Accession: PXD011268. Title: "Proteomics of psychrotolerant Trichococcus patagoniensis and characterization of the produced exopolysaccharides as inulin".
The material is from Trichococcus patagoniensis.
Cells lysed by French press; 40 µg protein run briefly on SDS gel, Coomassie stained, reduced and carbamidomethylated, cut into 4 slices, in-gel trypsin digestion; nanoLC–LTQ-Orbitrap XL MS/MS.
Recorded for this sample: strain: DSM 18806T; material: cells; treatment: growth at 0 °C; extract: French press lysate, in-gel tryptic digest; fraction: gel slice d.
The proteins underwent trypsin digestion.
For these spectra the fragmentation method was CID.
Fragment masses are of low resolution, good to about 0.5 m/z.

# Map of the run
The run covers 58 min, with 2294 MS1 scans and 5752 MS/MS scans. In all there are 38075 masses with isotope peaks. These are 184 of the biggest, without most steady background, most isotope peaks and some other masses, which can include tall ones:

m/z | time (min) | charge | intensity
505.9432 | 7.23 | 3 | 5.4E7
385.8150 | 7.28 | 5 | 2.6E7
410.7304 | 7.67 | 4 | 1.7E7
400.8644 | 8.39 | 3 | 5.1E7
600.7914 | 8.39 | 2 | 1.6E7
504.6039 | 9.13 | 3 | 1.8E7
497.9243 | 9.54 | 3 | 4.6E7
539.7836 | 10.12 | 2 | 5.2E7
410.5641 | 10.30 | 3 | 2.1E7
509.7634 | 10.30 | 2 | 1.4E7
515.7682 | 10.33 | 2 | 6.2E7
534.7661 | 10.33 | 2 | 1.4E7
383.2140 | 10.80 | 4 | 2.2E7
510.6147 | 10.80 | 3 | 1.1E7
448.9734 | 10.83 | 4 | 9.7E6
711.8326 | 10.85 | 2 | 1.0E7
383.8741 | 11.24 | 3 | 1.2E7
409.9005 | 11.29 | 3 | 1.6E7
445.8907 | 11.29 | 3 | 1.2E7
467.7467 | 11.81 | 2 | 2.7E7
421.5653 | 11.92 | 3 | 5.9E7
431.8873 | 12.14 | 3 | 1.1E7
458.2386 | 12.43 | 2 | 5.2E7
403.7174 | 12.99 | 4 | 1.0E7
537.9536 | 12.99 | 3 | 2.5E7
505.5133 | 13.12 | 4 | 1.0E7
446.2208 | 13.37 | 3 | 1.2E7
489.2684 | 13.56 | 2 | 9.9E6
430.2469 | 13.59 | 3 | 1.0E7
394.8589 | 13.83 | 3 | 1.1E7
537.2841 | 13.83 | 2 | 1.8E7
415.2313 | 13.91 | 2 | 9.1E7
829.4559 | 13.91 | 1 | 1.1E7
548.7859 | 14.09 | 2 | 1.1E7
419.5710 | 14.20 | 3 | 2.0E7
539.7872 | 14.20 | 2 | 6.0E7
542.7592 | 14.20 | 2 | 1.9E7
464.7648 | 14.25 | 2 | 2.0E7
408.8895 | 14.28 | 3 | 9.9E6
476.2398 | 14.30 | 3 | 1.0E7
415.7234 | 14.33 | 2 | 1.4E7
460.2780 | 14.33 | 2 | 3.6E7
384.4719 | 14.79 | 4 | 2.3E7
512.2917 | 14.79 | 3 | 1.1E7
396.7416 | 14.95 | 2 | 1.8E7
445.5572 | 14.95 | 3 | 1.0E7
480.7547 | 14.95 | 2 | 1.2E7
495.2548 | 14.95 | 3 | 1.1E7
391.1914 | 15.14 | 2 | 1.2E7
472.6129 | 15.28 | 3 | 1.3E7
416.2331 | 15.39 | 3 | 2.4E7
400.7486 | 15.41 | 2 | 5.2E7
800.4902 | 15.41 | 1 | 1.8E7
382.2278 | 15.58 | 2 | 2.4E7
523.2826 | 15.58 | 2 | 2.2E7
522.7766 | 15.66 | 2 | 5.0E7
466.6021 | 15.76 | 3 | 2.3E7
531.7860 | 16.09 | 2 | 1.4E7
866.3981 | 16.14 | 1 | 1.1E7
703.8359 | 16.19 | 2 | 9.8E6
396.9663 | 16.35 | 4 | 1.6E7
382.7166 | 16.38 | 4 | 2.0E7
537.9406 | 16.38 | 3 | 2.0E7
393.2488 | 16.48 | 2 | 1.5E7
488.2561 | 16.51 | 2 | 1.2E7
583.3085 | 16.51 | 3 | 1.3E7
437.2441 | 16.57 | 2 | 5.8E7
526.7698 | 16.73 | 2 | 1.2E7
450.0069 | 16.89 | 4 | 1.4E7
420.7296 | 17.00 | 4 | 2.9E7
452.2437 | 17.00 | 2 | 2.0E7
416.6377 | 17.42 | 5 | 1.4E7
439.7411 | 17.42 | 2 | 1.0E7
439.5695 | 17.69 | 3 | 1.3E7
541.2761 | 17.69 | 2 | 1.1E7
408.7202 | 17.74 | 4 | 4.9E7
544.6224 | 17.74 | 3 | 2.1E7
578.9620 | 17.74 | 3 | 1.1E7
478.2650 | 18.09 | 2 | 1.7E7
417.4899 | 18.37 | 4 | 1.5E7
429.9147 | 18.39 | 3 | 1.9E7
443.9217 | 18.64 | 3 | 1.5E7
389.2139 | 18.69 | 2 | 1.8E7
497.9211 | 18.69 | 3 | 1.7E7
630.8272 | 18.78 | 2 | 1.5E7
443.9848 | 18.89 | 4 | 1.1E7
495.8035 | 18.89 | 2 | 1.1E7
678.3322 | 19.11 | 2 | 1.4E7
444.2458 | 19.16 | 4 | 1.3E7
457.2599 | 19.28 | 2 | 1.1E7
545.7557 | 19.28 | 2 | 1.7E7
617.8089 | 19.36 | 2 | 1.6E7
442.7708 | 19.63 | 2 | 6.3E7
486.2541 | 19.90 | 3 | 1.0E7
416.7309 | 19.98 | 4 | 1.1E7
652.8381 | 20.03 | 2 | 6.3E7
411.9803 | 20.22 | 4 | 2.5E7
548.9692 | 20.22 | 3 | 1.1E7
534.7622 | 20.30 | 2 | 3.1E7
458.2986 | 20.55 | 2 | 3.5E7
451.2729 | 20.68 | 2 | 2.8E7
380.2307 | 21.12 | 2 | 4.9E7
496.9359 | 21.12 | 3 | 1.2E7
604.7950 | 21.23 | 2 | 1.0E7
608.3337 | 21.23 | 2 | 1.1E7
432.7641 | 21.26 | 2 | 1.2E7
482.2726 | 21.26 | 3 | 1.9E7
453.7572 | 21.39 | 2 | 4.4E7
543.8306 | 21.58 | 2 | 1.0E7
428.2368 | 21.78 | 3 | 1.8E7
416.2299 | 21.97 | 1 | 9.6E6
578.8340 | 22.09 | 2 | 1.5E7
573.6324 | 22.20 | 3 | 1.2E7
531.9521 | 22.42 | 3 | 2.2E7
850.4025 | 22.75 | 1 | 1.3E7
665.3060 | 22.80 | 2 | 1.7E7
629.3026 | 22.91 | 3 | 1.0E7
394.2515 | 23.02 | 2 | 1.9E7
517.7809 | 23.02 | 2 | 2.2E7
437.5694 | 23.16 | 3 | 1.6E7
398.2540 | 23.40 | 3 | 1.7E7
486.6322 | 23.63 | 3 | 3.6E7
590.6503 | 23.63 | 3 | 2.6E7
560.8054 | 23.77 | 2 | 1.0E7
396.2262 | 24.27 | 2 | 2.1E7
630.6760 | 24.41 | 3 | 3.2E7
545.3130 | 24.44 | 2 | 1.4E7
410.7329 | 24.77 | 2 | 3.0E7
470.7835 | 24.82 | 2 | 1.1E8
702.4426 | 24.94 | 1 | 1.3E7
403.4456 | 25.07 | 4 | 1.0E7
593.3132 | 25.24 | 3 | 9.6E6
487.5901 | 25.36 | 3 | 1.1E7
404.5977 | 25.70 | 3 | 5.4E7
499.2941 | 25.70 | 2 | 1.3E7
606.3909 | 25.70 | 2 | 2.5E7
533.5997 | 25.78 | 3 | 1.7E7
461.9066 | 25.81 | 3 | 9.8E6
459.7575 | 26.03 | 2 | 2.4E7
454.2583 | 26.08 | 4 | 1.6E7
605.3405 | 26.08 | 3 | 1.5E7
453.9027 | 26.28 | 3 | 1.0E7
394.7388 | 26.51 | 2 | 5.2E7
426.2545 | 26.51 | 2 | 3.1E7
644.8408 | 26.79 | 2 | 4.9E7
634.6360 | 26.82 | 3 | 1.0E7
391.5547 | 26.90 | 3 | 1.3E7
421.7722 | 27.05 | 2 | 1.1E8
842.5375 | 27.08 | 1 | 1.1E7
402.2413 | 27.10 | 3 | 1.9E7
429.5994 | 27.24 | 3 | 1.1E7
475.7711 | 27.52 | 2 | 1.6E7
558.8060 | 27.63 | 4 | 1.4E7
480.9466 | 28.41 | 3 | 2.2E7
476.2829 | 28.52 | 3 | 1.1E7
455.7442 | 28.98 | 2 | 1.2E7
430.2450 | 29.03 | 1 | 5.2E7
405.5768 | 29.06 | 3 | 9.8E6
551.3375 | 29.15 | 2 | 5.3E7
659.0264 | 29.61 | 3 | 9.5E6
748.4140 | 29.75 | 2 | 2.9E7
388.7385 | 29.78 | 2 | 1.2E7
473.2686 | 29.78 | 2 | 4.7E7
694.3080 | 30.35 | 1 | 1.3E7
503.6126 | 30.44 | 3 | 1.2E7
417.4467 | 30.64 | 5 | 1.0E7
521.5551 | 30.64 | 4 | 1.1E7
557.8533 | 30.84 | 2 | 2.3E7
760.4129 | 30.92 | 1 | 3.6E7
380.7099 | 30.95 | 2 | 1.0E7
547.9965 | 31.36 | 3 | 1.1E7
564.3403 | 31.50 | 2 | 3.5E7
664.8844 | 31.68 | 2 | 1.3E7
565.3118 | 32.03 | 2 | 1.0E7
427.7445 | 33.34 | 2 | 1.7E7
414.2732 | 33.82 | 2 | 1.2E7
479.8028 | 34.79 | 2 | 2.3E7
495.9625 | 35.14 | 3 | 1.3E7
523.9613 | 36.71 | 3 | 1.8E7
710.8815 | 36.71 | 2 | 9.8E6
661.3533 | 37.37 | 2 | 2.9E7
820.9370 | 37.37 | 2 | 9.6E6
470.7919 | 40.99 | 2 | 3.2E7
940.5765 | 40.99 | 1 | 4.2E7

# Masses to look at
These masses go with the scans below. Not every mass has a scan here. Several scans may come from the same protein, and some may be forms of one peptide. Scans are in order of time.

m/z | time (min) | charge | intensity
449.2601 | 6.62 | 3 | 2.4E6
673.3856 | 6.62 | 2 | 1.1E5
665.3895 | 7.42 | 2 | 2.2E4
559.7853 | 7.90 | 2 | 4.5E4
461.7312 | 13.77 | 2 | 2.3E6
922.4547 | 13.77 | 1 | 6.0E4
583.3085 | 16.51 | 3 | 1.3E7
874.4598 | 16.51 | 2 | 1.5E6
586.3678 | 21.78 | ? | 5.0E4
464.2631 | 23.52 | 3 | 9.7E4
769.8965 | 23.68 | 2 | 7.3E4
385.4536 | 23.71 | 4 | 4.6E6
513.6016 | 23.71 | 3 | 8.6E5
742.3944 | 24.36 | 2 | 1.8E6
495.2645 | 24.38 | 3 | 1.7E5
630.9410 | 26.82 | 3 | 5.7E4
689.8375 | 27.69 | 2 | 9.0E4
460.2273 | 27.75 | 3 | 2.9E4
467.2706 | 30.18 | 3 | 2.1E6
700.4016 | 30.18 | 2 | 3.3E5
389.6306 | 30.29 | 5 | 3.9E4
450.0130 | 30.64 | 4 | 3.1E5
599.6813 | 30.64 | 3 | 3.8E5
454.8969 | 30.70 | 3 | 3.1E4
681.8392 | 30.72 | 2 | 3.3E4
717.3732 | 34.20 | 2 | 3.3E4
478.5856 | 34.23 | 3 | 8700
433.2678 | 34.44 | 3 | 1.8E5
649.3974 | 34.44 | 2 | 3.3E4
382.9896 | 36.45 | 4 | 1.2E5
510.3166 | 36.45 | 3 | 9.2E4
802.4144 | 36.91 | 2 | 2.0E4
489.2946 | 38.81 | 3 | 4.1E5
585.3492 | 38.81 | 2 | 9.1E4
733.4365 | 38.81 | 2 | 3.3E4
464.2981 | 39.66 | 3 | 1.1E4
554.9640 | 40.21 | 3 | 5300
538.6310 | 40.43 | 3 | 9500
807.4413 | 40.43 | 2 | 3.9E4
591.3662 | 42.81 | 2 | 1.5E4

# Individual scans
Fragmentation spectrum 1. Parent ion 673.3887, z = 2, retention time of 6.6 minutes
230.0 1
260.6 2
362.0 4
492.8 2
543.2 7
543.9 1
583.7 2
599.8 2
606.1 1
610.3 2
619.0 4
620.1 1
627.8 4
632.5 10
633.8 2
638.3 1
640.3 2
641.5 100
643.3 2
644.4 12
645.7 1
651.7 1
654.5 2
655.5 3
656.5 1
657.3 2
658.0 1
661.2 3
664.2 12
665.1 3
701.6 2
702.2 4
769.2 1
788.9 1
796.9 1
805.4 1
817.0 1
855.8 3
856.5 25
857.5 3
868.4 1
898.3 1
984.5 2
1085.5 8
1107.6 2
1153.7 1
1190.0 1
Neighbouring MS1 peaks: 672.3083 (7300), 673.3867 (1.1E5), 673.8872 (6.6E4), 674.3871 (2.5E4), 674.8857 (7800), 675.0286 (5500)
Annotation: 644.4 (y5); 856.5 (y7); 492.8 (y8²⁺); 1085.5 (y9); 543.2 (y9²⁺); 362.0 (b3); 702.2 (b6); 664.2 (p-H2O²⁺); 857.5 (y7+i)
Possible peptides:
* M(ox)ITKPDKNKVR	99%
From: Large ribosomal subunit protein uL18 (rplR, A0A2T5IP88)

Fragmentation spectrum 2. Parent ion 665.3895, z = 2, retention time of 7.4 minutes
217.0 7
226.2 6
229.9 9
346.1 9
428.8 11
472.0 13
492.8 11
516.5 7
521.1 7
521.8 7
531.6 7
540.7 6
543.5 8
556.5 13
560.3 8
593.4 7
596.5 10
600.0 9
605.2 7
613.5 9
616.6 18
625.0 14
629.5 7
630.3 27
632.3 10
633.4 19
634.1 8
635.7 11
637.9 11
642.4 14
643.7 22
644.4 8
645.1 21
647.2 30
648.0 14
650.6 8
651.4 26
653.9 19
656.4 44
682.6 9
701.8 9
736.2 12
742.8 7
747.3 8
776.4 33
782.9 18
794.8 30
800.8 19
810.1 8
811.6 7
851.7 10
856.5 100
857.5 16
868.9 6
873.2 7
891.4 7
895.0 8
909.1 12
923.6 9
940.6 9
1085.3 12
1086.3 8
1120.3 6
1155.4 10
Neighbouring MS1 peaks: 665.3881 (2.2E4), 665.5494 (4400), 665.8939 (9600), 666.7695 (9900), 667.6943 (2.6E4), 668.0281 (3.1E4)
Against scan 1, this peptide measures about 16.00 Da lighter. The peaks in common include scan 1's y5, y7 and y8²⁺. Moved by the same mass: that scan's b3 to 346.1.
Annotation: 516.5 (y4); 644.4 (y5); 856.5 (y7); 428.8 (y7²⁺); 492.8 (y8²⁺); 600.0 (y10²⁺); 346.1 (b3); 217.0 (a2); 656.4 (p-H2O²⁺); 857.5 (y7+i)
Possible peptides:
* MITKPDKNKVR	99%
From: Large ribosomal subunit protein uL18 (rplR, A0A2T5IP88)

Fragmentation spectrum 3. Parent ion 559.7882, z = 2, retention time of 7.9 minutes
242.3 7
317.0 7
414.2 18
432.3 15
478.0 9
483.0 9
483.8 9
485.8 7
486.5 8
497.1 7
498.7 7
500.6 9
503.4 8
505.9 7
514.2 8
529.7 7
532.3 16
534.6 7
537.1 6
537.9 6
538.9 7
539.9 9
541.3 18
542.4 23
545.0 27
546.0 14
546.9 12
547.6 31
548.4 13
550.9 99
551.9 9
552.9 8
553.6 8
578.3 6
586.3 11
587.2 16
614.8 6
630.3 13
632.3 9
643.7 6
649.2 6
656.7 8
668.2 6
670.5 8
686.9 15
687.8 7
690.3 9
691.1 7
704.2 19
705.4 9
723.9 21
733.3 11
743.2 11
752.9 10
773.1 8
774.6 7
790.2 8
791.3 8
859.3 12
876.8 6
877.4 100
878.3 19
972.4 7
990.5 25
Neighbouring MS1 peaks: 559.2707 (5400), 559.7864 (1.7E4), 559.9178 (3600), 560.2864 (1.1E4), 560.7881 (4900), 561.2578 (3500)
Annotation: 432.3 (y3); 632.3 (y5); 733.3 (y6); 877.4 (y8); 990.5 (y9); 242.3 (b2); 414.2 (y3-H2O); 972.4 (y9-H2O); 541.3 (b6-NH3); 670.5 (b7-NH3); 550.9 (p-H2O²⁺); 878.3 (y8+i)
Possible peptides:
* KISGTAEC(cam)PR	99%
From: Large ribosomal subunit protein uL18 (rplR, A0A2T5IP88)

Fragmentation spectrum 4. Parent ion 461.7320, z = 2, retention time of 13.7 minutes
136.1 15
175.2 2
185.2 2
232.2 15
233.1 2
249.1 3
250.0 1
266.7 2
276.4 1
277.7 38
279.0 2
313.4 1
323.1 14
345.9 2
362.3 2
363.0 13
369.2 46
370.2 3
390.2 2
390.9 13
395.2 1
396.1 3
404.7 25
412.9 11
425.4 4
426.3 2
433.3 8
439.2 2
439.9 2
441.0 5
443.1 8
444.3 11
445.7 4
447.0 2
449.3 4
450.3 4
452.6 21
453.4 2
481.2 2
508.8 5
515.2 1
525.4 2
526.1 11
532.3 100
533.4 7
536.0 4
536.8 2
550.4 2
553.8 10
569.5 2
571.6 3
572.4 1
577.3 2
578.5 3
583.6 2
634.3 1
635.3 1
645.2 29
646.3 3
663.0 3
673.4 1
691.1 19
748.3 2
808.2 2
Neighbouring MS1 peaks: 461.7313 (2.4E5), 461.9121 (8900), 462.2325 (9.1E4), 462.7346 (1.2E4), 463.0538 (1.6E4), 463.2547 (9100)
Annotation: 232.2 (y2); 369.2 (y3); 532.3 (y4); 645.2 (y5); 323.1 (y5²⁺); 404.7 (y6²⁺); 433.3 (y7²⁺); 277.7 (b3); 390.9 (b4); 691.1 (b6); 748.3 (b7); 536.0 (b5-H2O); 363.0 (a4); 526.1 (a5); 452.6 (p-H2O²⁺); 136.1 (imm(Y)); 370.2 (y3+i); 533.4 (y4+i); 646.3 (y5+i)
Possible peptides:
* GGYLYHGR	99%
From: Large ribosomal subunit protein uL18 (rplR, A0A2T5IP88)

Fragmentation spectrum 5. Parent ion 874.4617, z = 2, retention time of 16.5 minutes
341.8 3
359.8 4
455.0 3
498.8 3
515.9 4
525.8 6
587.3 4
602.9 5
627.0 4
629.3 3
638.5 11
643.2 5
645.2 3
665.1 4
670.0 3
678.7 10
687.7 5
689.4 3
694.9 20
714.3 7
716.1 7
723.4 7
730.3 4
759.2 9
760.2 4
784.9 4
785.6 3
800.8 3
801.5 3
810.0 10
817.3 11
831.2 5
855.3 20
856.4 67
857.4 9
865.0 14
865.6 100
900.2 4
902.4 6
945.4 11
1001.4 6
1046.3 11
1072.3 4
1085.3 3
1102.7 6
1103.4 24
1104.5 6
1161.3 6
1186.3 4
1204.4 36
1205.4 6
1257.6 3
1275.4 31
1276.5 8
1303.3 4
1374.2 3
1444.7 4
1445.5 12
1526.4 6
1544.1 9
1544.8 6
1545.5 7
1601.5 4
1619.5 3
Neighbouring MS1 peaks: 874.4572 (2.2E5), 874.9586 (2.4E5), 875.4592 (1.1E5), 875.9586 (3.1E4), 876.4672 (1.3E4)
Annotation: 587.3 (y7); 716.1 (y8); 817.3 (y9); 945.4 (y10); 1046.3 (y11); 1103.4 (y12); 1204.4 (y13); 1275.4 (y14); 638.5 (y14²⁺); 694.9 (y15²⁺); 759.2 (y16²⁺); 810.0 (y17²⁺); 359.8 (b3); 645.2 (b6); 1161.3 (b11); 1303.3 (b13); 1445.5 (b15); 1544.8 (b16); 1085.3 (y12-H2O); 1186.3 (y13-H2O); 1257.6 (y14-H2O); 341.8 (b3-H2O); 455.0 (b4-H2O); 627.0 (b6-H2O); 678.7 (b14-H2O²⁺); 865.6 (p-H2O²⁺); 1104.5 (y12+i); 1205.4 (y13+i); 1276.5 (y14+i)
Possible peptides:
* ETEIATGTKTEAAAAVGK	99%
From: Large ribosomal subunit protein uL18 (rplR, A0A2T5IP88)

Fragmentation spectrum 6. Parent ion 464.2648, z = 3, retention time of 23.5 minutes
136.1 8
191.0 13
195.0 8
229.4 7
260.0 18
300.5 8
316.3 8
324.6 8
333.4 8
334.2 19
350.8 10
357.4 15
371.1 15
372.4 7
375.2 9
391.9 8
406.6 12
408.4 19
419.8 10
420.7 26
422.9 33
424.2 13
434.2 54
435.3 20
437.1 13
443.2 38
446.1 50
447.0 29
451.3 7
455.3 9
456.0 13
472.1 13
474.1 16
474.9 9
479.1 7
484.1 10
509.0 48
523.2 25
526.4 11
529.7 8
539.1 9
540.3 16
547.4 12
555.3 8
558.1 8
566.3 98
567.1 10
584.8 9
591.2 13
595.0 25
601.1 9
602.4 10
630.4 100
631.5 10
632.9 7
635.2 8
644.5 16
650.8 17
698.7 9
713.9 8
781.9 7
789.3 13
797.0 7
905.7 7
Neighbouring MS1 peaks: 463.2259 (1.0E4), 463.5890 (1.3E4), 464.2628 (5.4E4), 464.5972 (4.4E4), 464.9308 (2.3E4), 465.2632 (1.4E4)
Annotation: 434.2 (y4); 547.4 (y5); 789.3 (y7); 509.0 (y9²⁺); 566.3 (y10²⁺); 630.4 (y11²⁺); 420.7 (y11³⁺); 260.0 (b2); 375.2 (b3); 474.1 (b4); 602.4 (b5); 422.9 (b7²⁺); 479.1 (b8²⁺); 529.7 (b9²⁺); 435.3 (y4+i)
Possible peptides:
* MKDVKEIITSAR	99%
From: acetyl-CoA carboxytransferase (C8U37_10969, A0A2T5IKF8)

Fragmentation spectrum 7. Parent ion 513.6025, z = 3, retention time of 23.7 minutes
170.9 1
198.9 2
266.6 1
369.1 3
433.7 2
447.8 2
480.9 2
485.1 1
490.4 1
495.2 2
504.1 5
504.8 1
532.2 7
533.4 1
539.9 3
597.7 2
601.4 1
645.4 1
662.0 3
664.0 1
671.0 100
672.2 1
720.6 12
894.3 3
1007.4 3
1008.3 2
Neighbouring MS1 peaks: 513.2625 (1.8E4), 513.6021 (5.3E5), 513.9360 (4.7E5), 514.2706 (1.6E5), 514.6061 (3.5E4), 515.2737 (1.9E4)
Compared with scan 4, this peptide measures about 616.34 Da heavier. Recurring here: that scan's y3 and y4. Shifted by that mass: that scan's b3 to 894.3 (b8 here), b4 to 1007.4 (b9 here).
Annotation: 369.1 (y3); 532.2 (y4); 539.9 (y9²⁺); 597.7 (y10²⁺); 671.0 (y11²⁺); 720.6 (y12²⁺); 894.3 (b8); 1007.4 (b9); 504.1 (b9²⁺); 662.0 (y11-H2O²⁺); 533.4 (y4+i); 1008.3 (b9+i)
Possible peptides:
* VVFDRGGYLYHGR	99%
From: Large ribosomal subunit protein uL18 (rplR, A0A2T5IP88)

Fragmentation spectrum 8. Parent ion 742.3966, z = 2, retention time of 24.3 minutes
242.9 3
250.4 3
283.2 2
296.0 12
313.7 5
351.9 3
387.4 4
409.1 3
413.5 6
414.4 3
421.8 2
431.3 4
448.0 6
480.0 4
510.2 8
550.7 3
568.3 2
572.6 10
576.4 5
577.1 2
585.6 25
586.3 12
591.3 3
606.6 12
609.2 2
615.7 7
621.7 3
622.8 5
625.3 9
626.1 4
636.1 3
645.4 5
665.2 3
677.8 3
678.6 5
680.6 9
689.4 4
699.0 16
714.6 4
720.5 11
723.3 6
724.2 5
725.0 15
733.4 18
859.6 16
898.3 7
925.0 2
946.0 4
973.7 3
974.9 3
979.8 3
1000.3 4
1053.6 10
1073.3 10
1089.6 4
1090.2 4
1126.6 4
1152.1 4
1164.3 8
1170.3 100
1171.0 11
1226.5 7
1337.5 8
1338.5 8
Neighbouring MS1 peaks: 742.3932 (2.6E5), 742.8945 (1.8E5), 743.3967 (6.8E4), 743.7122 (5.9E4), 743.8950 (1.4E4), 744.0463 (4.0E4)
Annotation: 431.3 (y4); 645.4 (y6); 859.6 (y8); 1170.3 (y11); 585.6 (y11²⁺); 242.9 (b3); 510.2 (b6); 625.3 (b7); 1053.6 (b11); 1337.5 (b14); 296.0 (b4-H2O); 723.3 (b8-NH3); 733.4 (p-H2O²⁺); 1338.5 (b14+i)
Possible peptides:
* ANGAPVDDVTIQGVK	99%
From: PTS system IID component (Man family) (C8U37_10883, A0A2T5IL09)

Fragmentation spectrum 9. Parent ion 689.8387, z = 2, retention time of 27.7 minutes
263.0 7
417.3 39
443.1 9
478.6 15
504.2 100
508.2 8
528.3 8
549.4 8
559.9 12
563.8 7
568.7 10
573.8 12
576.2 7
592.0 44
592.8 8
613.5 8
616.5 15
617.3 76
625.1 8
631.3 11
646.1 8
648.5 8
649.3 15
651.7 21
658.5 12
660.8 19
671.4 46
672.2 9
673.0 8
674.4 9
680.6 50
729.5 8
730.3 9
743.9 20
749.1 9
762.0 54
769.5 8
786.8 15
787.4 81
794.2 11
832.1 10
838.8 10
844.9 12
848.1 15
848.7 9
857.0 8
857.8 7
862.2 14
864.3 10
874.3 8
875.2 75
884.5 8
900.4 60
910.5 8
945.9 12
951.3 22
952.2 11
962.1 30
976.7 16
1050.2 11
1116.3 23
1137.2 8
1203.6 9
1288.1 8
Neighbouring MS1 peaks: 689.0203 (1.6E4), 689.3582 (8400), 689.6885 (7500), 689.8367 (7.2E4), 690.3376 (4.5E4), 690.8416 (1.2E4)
Annotation: 417.3 (y4); 504.2 (y5); 617.3 (y6); 730.3 (y7); 787.4 (y8); 900.4 (y9); 616.5 (y12²⁺); 263.0 (b2); 592.0 (b5); 649.3 (b6); 762.0 (b7); 875.2 (b8); 631.3 (b6-H2O); 680.6 (p-H2O²⁺); 592.8 (b5+i)
Possible peptides:
* M(ox)DSEIGLLSGGQR	99%
From: Putative ABC transport system ATP-binding protein (C8U37_108101, A0A2T5IL53)

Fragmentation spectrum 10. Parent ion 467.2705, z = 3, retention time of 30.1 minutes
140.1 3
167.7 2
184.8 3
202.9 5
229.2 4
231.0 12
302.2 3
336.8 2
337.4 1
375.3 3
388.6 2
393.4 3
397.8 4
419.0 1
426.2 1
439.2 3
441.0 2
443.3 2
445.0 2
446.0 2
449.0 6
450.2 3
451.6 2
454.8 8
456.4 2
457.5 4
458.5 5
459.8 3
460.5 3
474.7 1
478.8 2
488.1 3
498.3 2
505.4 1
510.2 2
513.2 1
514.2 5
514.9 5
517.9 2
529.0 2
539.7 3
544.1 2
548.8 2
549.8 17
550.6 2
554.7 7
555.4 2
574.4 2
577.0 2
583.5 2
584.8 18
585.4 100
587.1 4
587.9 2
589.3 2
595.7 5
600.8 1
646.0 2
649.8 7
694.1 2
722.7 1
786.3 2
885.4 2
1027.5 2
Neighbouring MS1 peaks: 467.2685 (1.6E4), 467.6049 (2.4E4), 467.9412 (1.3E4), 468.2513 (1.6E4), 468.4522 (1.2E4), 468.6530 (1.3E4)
Annotation: 488.1 (y4); 443.3 (y8²⁺); 514.2 (y10²⁺); 549.8 (y11²⁺); 585.4 (y12²⁺); 649.8 (y13²⁺); 231.0 (b2); 302.2 (b3); 202.9 (a2)
Possible peptides:
* TEAAAAVGKLIAER	99%
From: Large ribosomal subunit protein uL18 (rplR, A0A2T5IP88)

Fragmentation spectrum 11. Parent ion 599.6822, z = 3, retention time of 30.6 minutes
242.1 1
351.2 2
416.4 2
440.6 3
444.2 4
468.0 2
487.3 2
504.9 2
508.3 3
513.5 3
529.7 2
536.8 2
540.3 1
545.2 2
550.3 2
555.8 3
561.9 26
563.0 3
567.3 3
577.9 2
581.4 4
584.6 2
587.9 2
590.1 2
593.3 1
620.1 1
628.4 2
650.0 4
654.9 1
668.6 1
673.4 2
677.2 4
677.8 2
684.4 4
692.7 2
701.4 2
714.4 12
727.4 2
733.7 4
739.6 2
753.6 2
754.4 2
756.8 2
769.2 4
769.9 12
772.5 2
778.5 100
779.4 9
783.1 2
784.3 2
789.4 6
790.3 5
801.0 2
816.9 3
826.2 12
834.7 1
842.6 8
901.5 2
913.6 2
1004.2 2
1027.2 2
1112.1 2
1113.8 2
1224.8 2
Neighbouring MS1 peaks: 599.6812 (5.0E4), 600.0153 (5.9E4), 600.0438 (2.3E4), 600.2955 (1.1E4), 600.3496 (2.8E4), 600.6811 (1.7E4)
Annotation: 444.2 (y4); 673.4 (y6); 772.5 (y7); 650.0 (y11²⁺); 714.4 (y12²⁺); 778.5 (y13²⁺); 842.6 (y14²⁺); 561.9 (y14³⁺); 677.2 (b11²⁺); 826.2 (b14²⁺); 769.9 (y13-NH3²⁺ or y13-H2O²⁺)
Possible peptides:
* IKQEIQREVNDILAK	99%
From: Ribosome-binding factor A (rbfA, A0A2T5IK95)

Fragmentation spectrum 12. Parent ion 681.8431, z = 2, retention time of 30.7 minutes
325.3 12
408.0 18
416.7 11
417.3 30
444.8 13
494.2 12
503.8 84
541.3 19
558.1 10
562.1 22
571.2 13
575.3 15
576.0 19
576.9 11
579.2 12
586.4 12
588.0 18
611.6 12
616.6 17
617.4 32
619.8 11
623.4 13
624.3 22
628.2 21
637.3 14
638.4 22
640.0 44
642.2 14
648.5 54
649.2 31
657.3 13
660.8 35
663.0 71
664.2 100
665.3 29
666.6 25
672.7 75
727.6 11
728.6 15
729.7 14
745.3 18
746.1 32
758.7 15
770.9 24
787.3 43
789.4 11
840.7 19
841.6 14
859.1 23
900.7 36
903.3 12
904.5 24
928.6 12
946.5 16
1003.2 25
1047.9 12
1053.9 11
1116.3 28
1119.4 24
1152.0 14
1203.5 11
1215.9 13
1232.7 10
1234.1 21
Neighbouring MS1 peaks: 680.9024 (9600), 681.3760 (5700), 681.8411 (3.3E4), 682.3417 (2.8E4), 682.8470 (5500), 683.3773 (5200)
Against scan 9, the neutral mass is about 15.99 Da lighter. Recurring here: that scan's y5, y6 and y8. Moved by the same mass: scan 9's b5 to 576.0, b7 to 746.1, b8 to 859.1.
Annotation: 503.8 (y5); 617.4 (y6); 787.3 (y8); 1116.3 (y11); 576.0 (b5); 746.1 (b7); 859.1 (b8); 1003.2 (b10); 444.8 (b4-H2O); 558.1 (b5-H2O); 672.7 (p-H2O²⁺)
Possible peptides:
* MDSEIGLLSGGQR	99%
From: Putative ABC transport system ATP-binding protein (C8U37_108101, A0A2T5IL53)

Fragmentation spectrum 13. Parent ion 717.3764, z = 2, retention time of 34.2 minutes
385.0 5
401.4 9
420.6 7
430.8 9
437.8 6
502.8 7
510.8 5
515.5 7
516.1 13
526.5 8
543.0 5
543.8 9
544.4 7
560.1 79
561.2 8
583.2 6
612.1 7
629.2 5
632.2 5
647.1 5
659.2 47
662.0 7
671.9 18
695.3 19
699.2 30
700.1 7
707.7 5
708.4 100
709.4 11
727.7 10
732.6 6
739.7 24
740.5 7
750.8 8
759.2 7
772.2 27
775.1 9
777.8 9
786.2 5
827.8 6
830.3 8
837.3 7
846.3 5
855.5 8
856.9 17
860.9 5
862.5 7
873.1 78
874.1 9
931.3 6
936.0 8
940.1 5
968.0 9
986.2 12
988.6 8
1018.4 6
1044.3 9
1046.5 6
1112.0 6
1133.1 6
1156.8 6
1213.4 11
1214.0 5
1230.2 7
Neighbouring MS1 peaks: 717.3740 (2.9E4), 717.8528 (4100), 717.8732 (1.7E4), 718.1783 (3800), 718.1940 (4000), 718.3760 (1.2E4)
Annotation: 502.8 (y6); 560.1 (y7); 659.2 (y8); 772.2 (y9); 873.1 (y10); 986.2 (y11); 662.0 (b6); 775.1 (b7); 931.3 (b9); 430.8 (b4-NH3); 1213.4 (b13-NH3); 708.4 (p-H2O²⁺)
Possible peptides:
* QGDFITLVGGNGAGK	99%
From: Putative ABC transport system ATP-binding protein (C8U37_108101, A0A2T5IL53)

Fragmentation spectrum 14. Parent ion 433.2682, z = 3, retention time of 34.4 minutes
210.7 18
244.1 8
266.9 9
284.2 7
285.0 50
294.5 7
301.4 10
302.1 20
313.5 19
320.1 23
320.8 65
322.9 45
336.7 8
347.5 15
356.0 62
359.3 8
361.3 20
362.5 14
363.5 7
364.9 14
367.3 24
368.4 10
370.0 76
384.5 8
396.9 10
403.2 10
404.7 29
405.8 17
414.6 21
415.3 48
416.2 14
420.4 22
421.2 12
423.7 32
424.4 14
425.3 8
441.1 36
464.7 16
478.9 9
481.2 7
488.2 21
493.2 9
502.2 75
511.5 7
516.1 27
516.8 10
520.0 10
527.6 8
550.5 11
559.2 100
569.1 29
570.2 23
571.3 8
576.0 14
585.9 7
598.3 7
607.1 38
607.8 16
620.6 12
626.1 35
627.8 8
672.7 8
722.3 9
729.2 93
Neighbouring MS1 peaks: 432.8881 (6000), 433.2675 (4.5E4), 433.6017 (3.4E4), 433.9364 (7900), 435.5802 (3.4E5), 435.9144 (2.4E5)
Annotation: 488.2 (y4); 559.2 (y5); 336.7 (y6²⁺); 729.2 (y7); 464.7 (y9²⁺); 441.1 (b4); 569.1 (b5); 285.0 (b5²⁺); 626.1 (b6); 313.5 (b6²⁺); 370.0 (b3 or b7²⁺)
Possible peptides:
* KQIAQGLADLIK	98%
From: Orotate phosphoribosyltransferase (pyrE, A0A2T5IL27)

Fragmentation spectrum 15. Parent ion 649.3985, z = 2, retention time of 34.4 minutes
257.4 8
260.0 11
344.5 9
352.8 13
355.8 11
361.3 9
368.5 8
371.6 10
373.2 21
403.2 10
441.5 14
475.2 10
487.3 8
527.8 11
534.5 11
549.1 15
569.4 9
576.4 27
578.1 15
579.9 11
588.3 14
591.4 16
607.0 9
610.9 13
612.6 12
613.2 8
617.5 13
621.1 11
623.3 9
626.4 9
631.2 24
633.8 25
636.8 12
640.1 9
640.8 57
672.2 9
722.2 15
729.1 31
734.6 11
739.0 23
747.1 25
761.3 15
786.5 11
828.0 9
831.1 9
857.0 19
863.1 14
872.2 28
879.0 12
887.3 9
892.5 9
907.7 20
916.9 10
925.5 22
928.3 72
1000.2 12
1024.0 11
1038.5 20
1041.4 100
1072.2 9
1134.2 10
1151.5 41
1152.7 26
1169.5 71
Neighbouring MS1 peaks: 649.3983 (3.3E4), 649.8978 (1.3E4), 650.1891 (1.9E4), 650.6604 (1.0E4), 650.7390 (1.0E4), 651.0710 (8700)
Annotation: 260.0 (y2); 373.2 (y3); 672.2 (y6); 729.1 (y7); 928.3 (y9); 1041.4 (y10); 1169.5 (y11); 925.5 (b9); 1038.5 (b10); 1151.5 (b11); 722.2 (b7-NH3); 640.1 (p-H2O²⁺); 1152.7 (b11+i)
Possible peptides:
* KQIAQGLADLIK	99%
From: Orotate phosphoribosyltransferase (pyrE, A0A2T5IL27)

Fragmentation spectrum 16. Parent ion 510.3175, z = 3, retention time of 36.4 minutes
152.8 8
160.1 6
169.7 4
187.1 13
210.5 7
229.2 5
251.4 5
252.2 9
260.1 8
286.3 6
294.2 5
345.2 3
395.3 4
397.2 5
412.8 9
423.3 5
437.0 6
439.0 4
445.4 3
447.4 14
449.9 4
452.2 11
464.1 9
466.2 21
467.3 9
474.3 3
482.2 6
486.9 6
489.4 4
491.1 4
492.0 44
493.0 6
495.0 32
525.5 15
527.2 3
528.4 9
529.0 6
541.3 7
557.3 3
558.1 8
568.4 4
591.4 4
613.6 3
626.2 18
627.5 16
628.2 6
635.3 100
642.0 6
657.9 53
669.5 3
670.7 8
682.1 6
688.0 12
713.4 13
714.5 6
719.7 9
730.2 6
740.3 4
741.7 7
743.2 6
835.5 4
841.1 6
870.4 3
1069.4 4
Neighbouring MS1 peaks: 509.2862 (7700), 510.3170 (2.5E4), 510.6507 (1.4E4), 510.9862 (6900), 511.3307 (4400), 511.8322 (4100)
Annotation: 260.1 (y2); 558.1 (y10²⁺); 657.9 (y12²⁺); 713.4 (b7); 635.3 (b12²⁺); 397.2 (b4-NH3); 626.2 (b12-H2O²⁺); 187.1 (a2)
Possible peptides:
* TIAKEVAKSLLDIK	85%
From: Orotate phosphoribosyltransferase (pyrE, A0A2T5IL27)

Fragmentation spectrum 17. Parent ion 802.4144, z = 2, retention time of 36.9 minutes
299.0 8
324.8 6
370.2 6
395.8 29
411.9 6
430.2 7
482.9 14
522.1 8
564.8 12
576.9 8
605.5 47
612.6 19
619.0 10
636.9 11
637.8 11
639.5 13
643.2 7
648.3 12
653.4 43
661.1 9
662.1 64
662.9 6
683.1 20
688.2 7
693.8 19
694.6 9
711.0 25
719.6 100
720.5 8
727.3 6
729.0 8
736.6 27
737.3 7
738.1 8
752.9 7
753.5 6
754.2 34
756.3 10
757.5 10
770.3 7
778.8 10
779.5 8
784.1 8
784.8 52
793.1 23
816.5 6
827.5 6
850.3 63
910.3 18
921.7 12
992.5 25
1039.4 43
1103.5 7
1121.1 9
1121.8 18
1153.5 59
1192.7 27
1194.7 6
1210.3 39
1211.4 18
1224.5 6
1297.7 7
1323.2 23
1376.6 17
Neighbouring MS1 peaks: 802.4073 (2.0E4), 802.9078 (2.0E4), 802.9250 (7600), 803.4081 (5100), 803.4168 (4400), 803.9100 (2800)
Annotation: 850.3 (y7); 992.5 (y9); 653.4 (y12²⁺); 1376.6 (y13); 752.9 (y14²⁺); 299.0 (b3); 411.9 (b4); 683.1 (b7); 754.2 (b8); 910.3 (b9); 1039.4 (b10); 1153.5 (b11); 1210.3 (b12); 662.1 (b13²⁺); 719.6 (b14²⁺); 1103.5 (y10-H2O); 737.3 (b8-NH3); 793.1 (p-H2O²⁺); 1211.4 (b12+i)
Possible peptides:
* VQALAEAARENGLDF	99%
From: Large ribosomal subunit protein uL18 (rplR, A0A2T5IP88)

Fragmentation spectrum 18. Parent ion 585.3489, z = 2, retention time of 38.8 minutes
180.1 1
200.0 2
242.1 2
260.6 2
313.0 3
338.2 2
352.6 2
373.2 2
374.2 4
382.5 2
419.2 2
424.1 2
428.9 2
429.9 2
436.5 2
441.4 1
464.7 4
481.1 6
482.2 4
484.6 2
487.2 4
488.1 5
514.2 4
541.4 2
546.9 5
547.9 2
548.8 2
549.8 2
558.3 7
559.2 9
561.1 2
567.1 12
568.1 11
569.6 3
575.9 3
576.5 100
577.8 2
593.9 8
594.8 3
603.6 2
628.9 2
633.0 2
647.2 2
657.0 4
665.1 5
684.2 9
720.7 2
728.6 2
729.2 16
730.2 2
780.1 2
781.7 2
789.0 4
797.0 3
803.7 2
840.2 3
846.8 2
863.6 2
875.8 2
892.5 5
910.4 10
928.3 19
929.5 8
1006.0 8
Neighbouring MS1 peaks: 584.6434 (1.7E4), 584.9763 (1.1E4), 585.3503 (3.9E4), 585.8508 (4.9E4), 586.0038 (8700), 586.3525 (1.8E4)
Against scan 15, the neutral mass is about 128.10 Da lighter. The peaks in common include scan 15's y3, y7 and y9. Shifted by that mass: scan 15's b10 to 910.4 (b9 here).
Annotation: 373.2 (y3); 488.1 (y4); 559.2 (y5); 729.2 (y7); 928.3 (y9); 464.7 (y9²⁺); 313.0 (b3); 910.4 (b9); 840.2 (y8-NH3); 481.1 (b5-NH3); 665.1 (b7-NH3); 576.5 (p-H2O²⁺); 730.2 (y7+i); 929.5 (y9+i)
Possible peptides:
* QIAQGLADLIK	99%
From: Orotate phosphoribosyltransferase (pyrE, A0A2T5IL27)

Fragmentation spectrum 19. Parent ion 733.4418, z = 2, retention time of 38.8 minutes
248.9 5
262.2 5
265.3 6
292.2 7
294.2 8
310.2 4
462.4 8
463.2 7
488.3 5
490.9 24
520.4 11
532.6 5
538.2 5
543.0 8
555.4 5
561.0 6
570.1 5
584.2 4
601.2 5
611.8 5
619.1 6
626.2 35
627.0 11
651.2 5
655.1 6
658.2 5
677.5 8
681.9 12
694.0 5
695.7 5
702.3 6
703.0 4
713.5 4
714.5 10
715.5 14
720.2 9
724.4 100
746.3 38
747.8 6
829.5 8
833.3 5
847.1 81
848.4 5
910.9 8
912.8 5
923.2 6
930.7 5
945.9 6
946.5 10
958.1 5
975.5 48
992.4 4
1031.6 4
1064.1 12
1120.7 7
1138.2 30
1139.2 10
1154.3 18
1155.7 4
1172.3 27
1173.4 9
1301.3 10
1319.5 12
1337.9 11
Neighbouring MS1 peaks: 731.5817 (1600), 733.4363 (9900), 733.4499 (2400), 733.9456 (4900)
Annotation: 294.2 (y2); 520.4 (y4); 746.3 (y6); 847.1 (y7); 975.5 (y8); 1138.2 (y9); 626.2 (y10²⁺); 490.9 (b4); 619.1 (b5); 720.2 (b6); 946.5 (b8); 1172.3 (b10); 1319.5 (b11); 601.2 (b5-H2O); 702.3 (b6-H2O); 1154.3 (b10-H2O); 724.4 (p-H2O²⁺); 1139.2 (y9+i); 1173.4 (b10+i)
Possible peptides:
* LTLYKTPELIFK	99%
From: Ribosome-binding factor A (rbfA, A0A2T5IK95)

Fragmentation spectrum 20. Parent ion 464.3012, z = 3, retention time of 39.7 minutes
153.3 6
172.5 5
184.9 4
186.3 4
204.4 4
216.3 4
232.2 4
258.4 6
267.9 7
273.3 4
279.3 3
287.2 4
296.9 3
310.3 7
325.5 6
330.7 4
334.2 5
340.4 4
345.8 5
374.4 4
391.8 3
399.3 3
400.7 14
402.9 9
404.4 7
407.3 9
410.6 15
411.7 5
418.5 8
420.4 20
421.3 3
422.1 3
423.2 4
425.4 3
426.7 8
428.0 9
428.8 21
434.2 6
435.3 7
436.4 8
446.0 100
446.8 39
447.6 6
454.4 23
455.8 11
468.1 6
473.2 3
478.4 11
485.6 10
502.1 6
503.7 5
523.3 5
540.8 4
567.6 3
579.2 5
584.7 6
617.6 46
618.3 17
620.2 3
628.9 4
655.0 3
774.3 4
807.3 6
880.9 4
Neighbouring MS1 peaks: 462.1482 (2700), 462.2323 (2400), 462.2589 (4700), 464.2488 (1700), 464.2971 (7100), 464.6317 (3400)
Annotation: no ion series assigned
Possible peptides: unknown

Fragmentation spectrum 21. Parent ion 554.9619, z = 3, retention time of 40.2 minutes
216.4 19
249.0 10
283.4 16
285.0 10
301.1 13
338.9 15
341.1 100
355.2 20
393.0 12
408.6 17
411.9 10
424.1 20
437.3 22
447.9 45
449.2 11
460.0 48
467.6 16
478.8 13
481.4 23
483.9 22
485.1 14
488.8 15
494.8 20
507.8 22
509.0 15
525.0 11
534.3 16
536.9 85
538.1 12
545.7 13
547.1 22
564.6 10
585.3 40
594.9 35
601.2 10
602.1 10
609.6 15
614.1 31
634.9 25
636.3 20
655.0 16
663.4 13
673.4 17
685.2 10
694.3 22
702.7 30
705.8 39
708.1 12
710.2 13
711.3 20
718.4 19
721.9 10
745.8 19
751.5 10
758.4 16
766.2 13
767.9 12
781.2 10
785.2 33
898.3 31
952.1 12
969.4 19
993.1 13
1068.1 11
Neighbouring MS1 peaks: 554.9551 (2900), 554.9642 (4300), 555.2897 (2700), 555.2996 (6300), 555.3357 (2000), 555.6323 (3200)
Annotation: 594.9 (y5); 694.3 (y6); 785.2 (b7); 393.0 (b7²⁺); 898.3 (b8); 969.4 (b9); 702.7 (b13²⁺)
Possible peptides:
* IEDQLGELAVYDGLK	90%
From: Enolase (eno, A0A2T5IN80)

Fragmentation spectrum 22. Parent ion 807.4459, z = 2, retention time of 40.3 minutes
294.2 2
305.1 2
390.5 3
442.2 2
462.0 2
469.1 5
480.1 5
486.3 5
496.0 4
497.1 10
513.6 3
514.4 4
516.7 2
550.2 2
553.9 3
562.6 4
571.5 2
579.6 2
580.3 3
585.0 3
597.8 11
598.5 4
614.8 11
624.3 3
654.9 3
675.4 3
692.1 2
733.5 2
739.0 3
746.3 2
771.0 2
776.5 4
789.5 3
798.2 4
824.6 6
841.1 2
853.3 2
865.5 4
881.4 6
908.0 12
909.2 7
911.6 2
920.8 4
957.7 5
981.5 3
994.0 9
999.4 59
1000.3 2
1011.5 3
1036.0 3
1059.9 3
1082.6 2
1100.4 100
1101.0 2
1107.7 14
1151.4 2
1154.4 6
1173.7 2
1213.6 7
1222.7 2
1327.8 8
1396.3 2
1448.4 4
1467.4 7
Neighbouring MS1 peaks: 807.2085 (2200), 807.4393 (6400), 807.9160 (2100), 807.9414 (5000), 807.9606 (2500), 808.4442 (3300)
Annotation: 999.4 (y9); 1100.4 (y10); 1213.6 (y11); 614.8 (b6); 841.1 (b8); 1154.4 (b11); 442.2 (y4-H2O); 981.5 (y9-H2O); 496.0 (b5-H2O); 497.1 (b5-NH3); 798.2 (p-H2O²⁺); 1000.3 (y9+i)
Possible peptides:
* TGQNITPETLVELAK	99%
From: 4-hydroxy-tetrahydrodipicolinate synthase (dapA, A0A2T5IHH5)

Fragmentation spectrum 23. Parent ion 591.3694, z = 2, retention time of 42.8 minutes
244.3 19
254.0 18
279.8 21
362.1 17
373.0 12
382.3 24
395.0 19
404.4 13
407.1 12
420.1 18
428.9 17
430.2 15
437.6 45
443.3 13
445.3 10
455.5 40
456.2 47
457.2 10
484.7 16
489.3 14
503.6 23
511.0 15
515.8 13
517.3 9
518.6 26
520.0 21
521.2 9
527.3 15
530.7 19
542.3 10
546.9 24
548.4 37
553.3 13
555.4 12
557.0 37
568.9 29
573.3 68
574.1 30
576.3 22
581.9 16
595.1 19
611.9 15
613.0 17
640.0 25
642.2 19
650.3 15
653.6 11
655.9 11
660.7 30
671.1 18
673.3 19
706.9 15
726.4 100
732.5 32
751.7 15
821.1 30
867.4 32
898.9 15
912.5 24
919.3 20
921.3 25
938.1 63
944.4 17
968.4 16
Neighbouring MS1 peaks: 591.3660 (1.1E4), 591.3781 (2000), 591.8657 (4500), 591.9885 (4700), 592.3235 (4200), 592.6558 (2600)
Annotation: 542.3 (y5); 726.4 (y7); 912.5 (y9); 456.2 (b5); 867.4 (b9); 457.2 (b5+i)
Possible peptides:
* GVISVLANIAPK	95%
From: 4-hydroxy-tetrahydrodipicolinate synthase (dapA, A0A2T5IHH5)

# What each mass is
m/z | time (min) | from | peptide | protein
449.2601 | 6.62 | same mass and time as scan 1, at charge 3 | M(ox)ITKPDKNKVR | rplR
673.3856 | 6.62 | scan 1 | M(ox)ITKPDKNKVR | rplR
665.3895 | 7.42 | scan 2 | MITKPDKNKVR | rplR
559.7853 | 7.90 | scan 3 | KISGTAEC(cam)PR | rplR
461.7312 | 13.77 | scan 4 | GGYLYHGR | rplR
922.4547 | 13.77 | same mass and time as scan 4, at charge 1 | GGYLYHGR | rplR
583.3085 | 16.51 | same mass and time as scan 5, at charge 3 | ETEIATGTKTEAAAAVGK | rplR
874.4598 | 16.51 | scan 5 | ETEIATGTKTEAAAAVGK | rplR
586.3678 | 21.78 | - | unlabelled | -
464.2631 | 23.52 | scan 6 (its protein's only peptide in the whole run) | MKDVKEIITSAR | acetyl-CoA carboxytransferase (A0A2T5IKF8) (rests on one peptide)
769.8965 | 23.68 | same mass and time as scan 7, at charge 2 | VVFDRGGYLYHGR | rplR
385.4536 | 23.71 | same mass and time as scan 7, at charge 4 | VVFDRGGYLYHGR | rplR
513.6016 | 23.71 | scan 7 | VVFDRGGYLYHGR | rplR
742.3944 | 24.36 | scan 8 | ANGAPVDDVTIQGVK | PTS system IID component (Man family) (A0A2T5IL09)
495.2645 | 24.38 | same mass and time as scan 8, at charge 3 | ANGAPVDDVTIQGVK | PTS system IID component (Man family) (A0A2T5IL09)
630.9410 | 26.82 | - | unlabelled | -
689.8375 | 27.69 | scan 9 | M(ox)DSEIGLLSGGQR | Putative ABC transport system ATP-binding protein (A0A2T5IL53)
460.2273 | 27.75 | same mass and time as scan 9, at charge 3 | M(ox)DSEIGLLSGGQR | Putative ABC transport system ATP-binding protein (A0A2T5IL53)
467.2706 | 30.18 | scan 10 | TEAAAAVGKLIAER | rplR
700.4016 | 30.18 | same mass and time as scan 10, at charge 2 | TEAAAAVGKLIAER | rplR
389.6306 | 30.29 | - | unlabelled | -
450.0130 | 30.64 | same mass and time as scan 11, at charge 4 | IKQEIQREVNDILAK | rbfA
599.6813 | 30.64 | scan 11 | IKQEIQREVNDILAK | rbfA
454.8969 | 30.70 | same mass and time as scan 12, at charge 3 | MDSEIGLLSGGQR | Putative ABC transport system ATP-binding protein (A0A2T5IL53)
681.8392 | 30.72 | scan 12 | MDSEIGLLSGGQR | Putative ABC transport system ATP-binding protein (A0A2T5IL53)
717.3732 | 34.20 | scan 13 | QGDFITLVGGNGAGK | Putative ABC transport system ATP-binding protein (A0A2T5IL53)
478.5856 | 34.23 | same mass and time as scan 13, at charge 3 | QGDFITLVGGNGAGK | Putative ABC transport system ATP-binding protein (A0A2T5IL53)
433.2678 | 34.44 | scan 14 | KQIAQGLADLIK | pyrE
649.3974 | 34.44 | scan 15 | KQIAQGLADLIK | pyrE
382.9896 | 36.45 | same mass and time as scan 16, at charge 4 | TIAKEVAKSLLDIK | pyrE
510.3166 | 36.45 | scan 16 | TIAKEVAKSLLDIK | pyrE
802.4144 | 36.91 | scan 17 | VQALAEAARENGLDF | rplR
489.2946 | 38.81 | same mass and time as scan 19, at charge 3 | LTLYKTPELIFK | rbfA
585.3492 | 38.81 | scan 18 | QIAQGLADLIK | pyrE
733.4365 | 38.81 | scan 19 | LTLYKTPELIFK | rbfA
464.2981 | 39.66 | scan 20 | unlabelled | -
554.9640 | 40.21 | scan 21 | IEDQLGELAVYDGLK | eno
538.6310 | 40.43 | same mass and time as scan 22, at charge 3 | TGQNITPETLVELAK | dapA
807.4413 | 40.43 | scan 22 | TGQNITPETLVELAK | dapA
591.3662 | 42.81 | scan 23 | GVISVLANIAPK | dapA

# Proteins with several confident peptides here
- Scans 1, 2, 3, 4, 5, 7, 10 and 17: 7 peptides of Large ribosomal subunit protein uL18 (rplR, A0A2T5IP88). These scans cover residues 1-11, 21-30, 60-82 and 91-118 of its 118 residues.
- Scans 9, 12 and 13: 2 peptides of Putative ABC transport system ATP-binding protein (C8U37_108101, A0A2T5IL53). These scans cover residues 37-51 and 148-160 of its 264 residues.
- Scans 11 and 19: 2 peptides of Ribosome-binding factor A (rbfA, A0A2T5IK95). These scans cover residues 9-23 and 83-94 of its 118 residues.
- Scans 14, 15, 16 and 18: 3 peptides of Orotate phosphoribosyltransferase (pyrE, A0A2T5IL27). These scans cover residues 2-15 and 50-61 of its 210 residues.
- Scans 22 and 23: 2 peptides of 4-hydroxy-tetrahydrodipicolinate synthase (dapA, A0A2T5IHH5). These scans cover residues 143-157 and 205-216 of its 295 residues.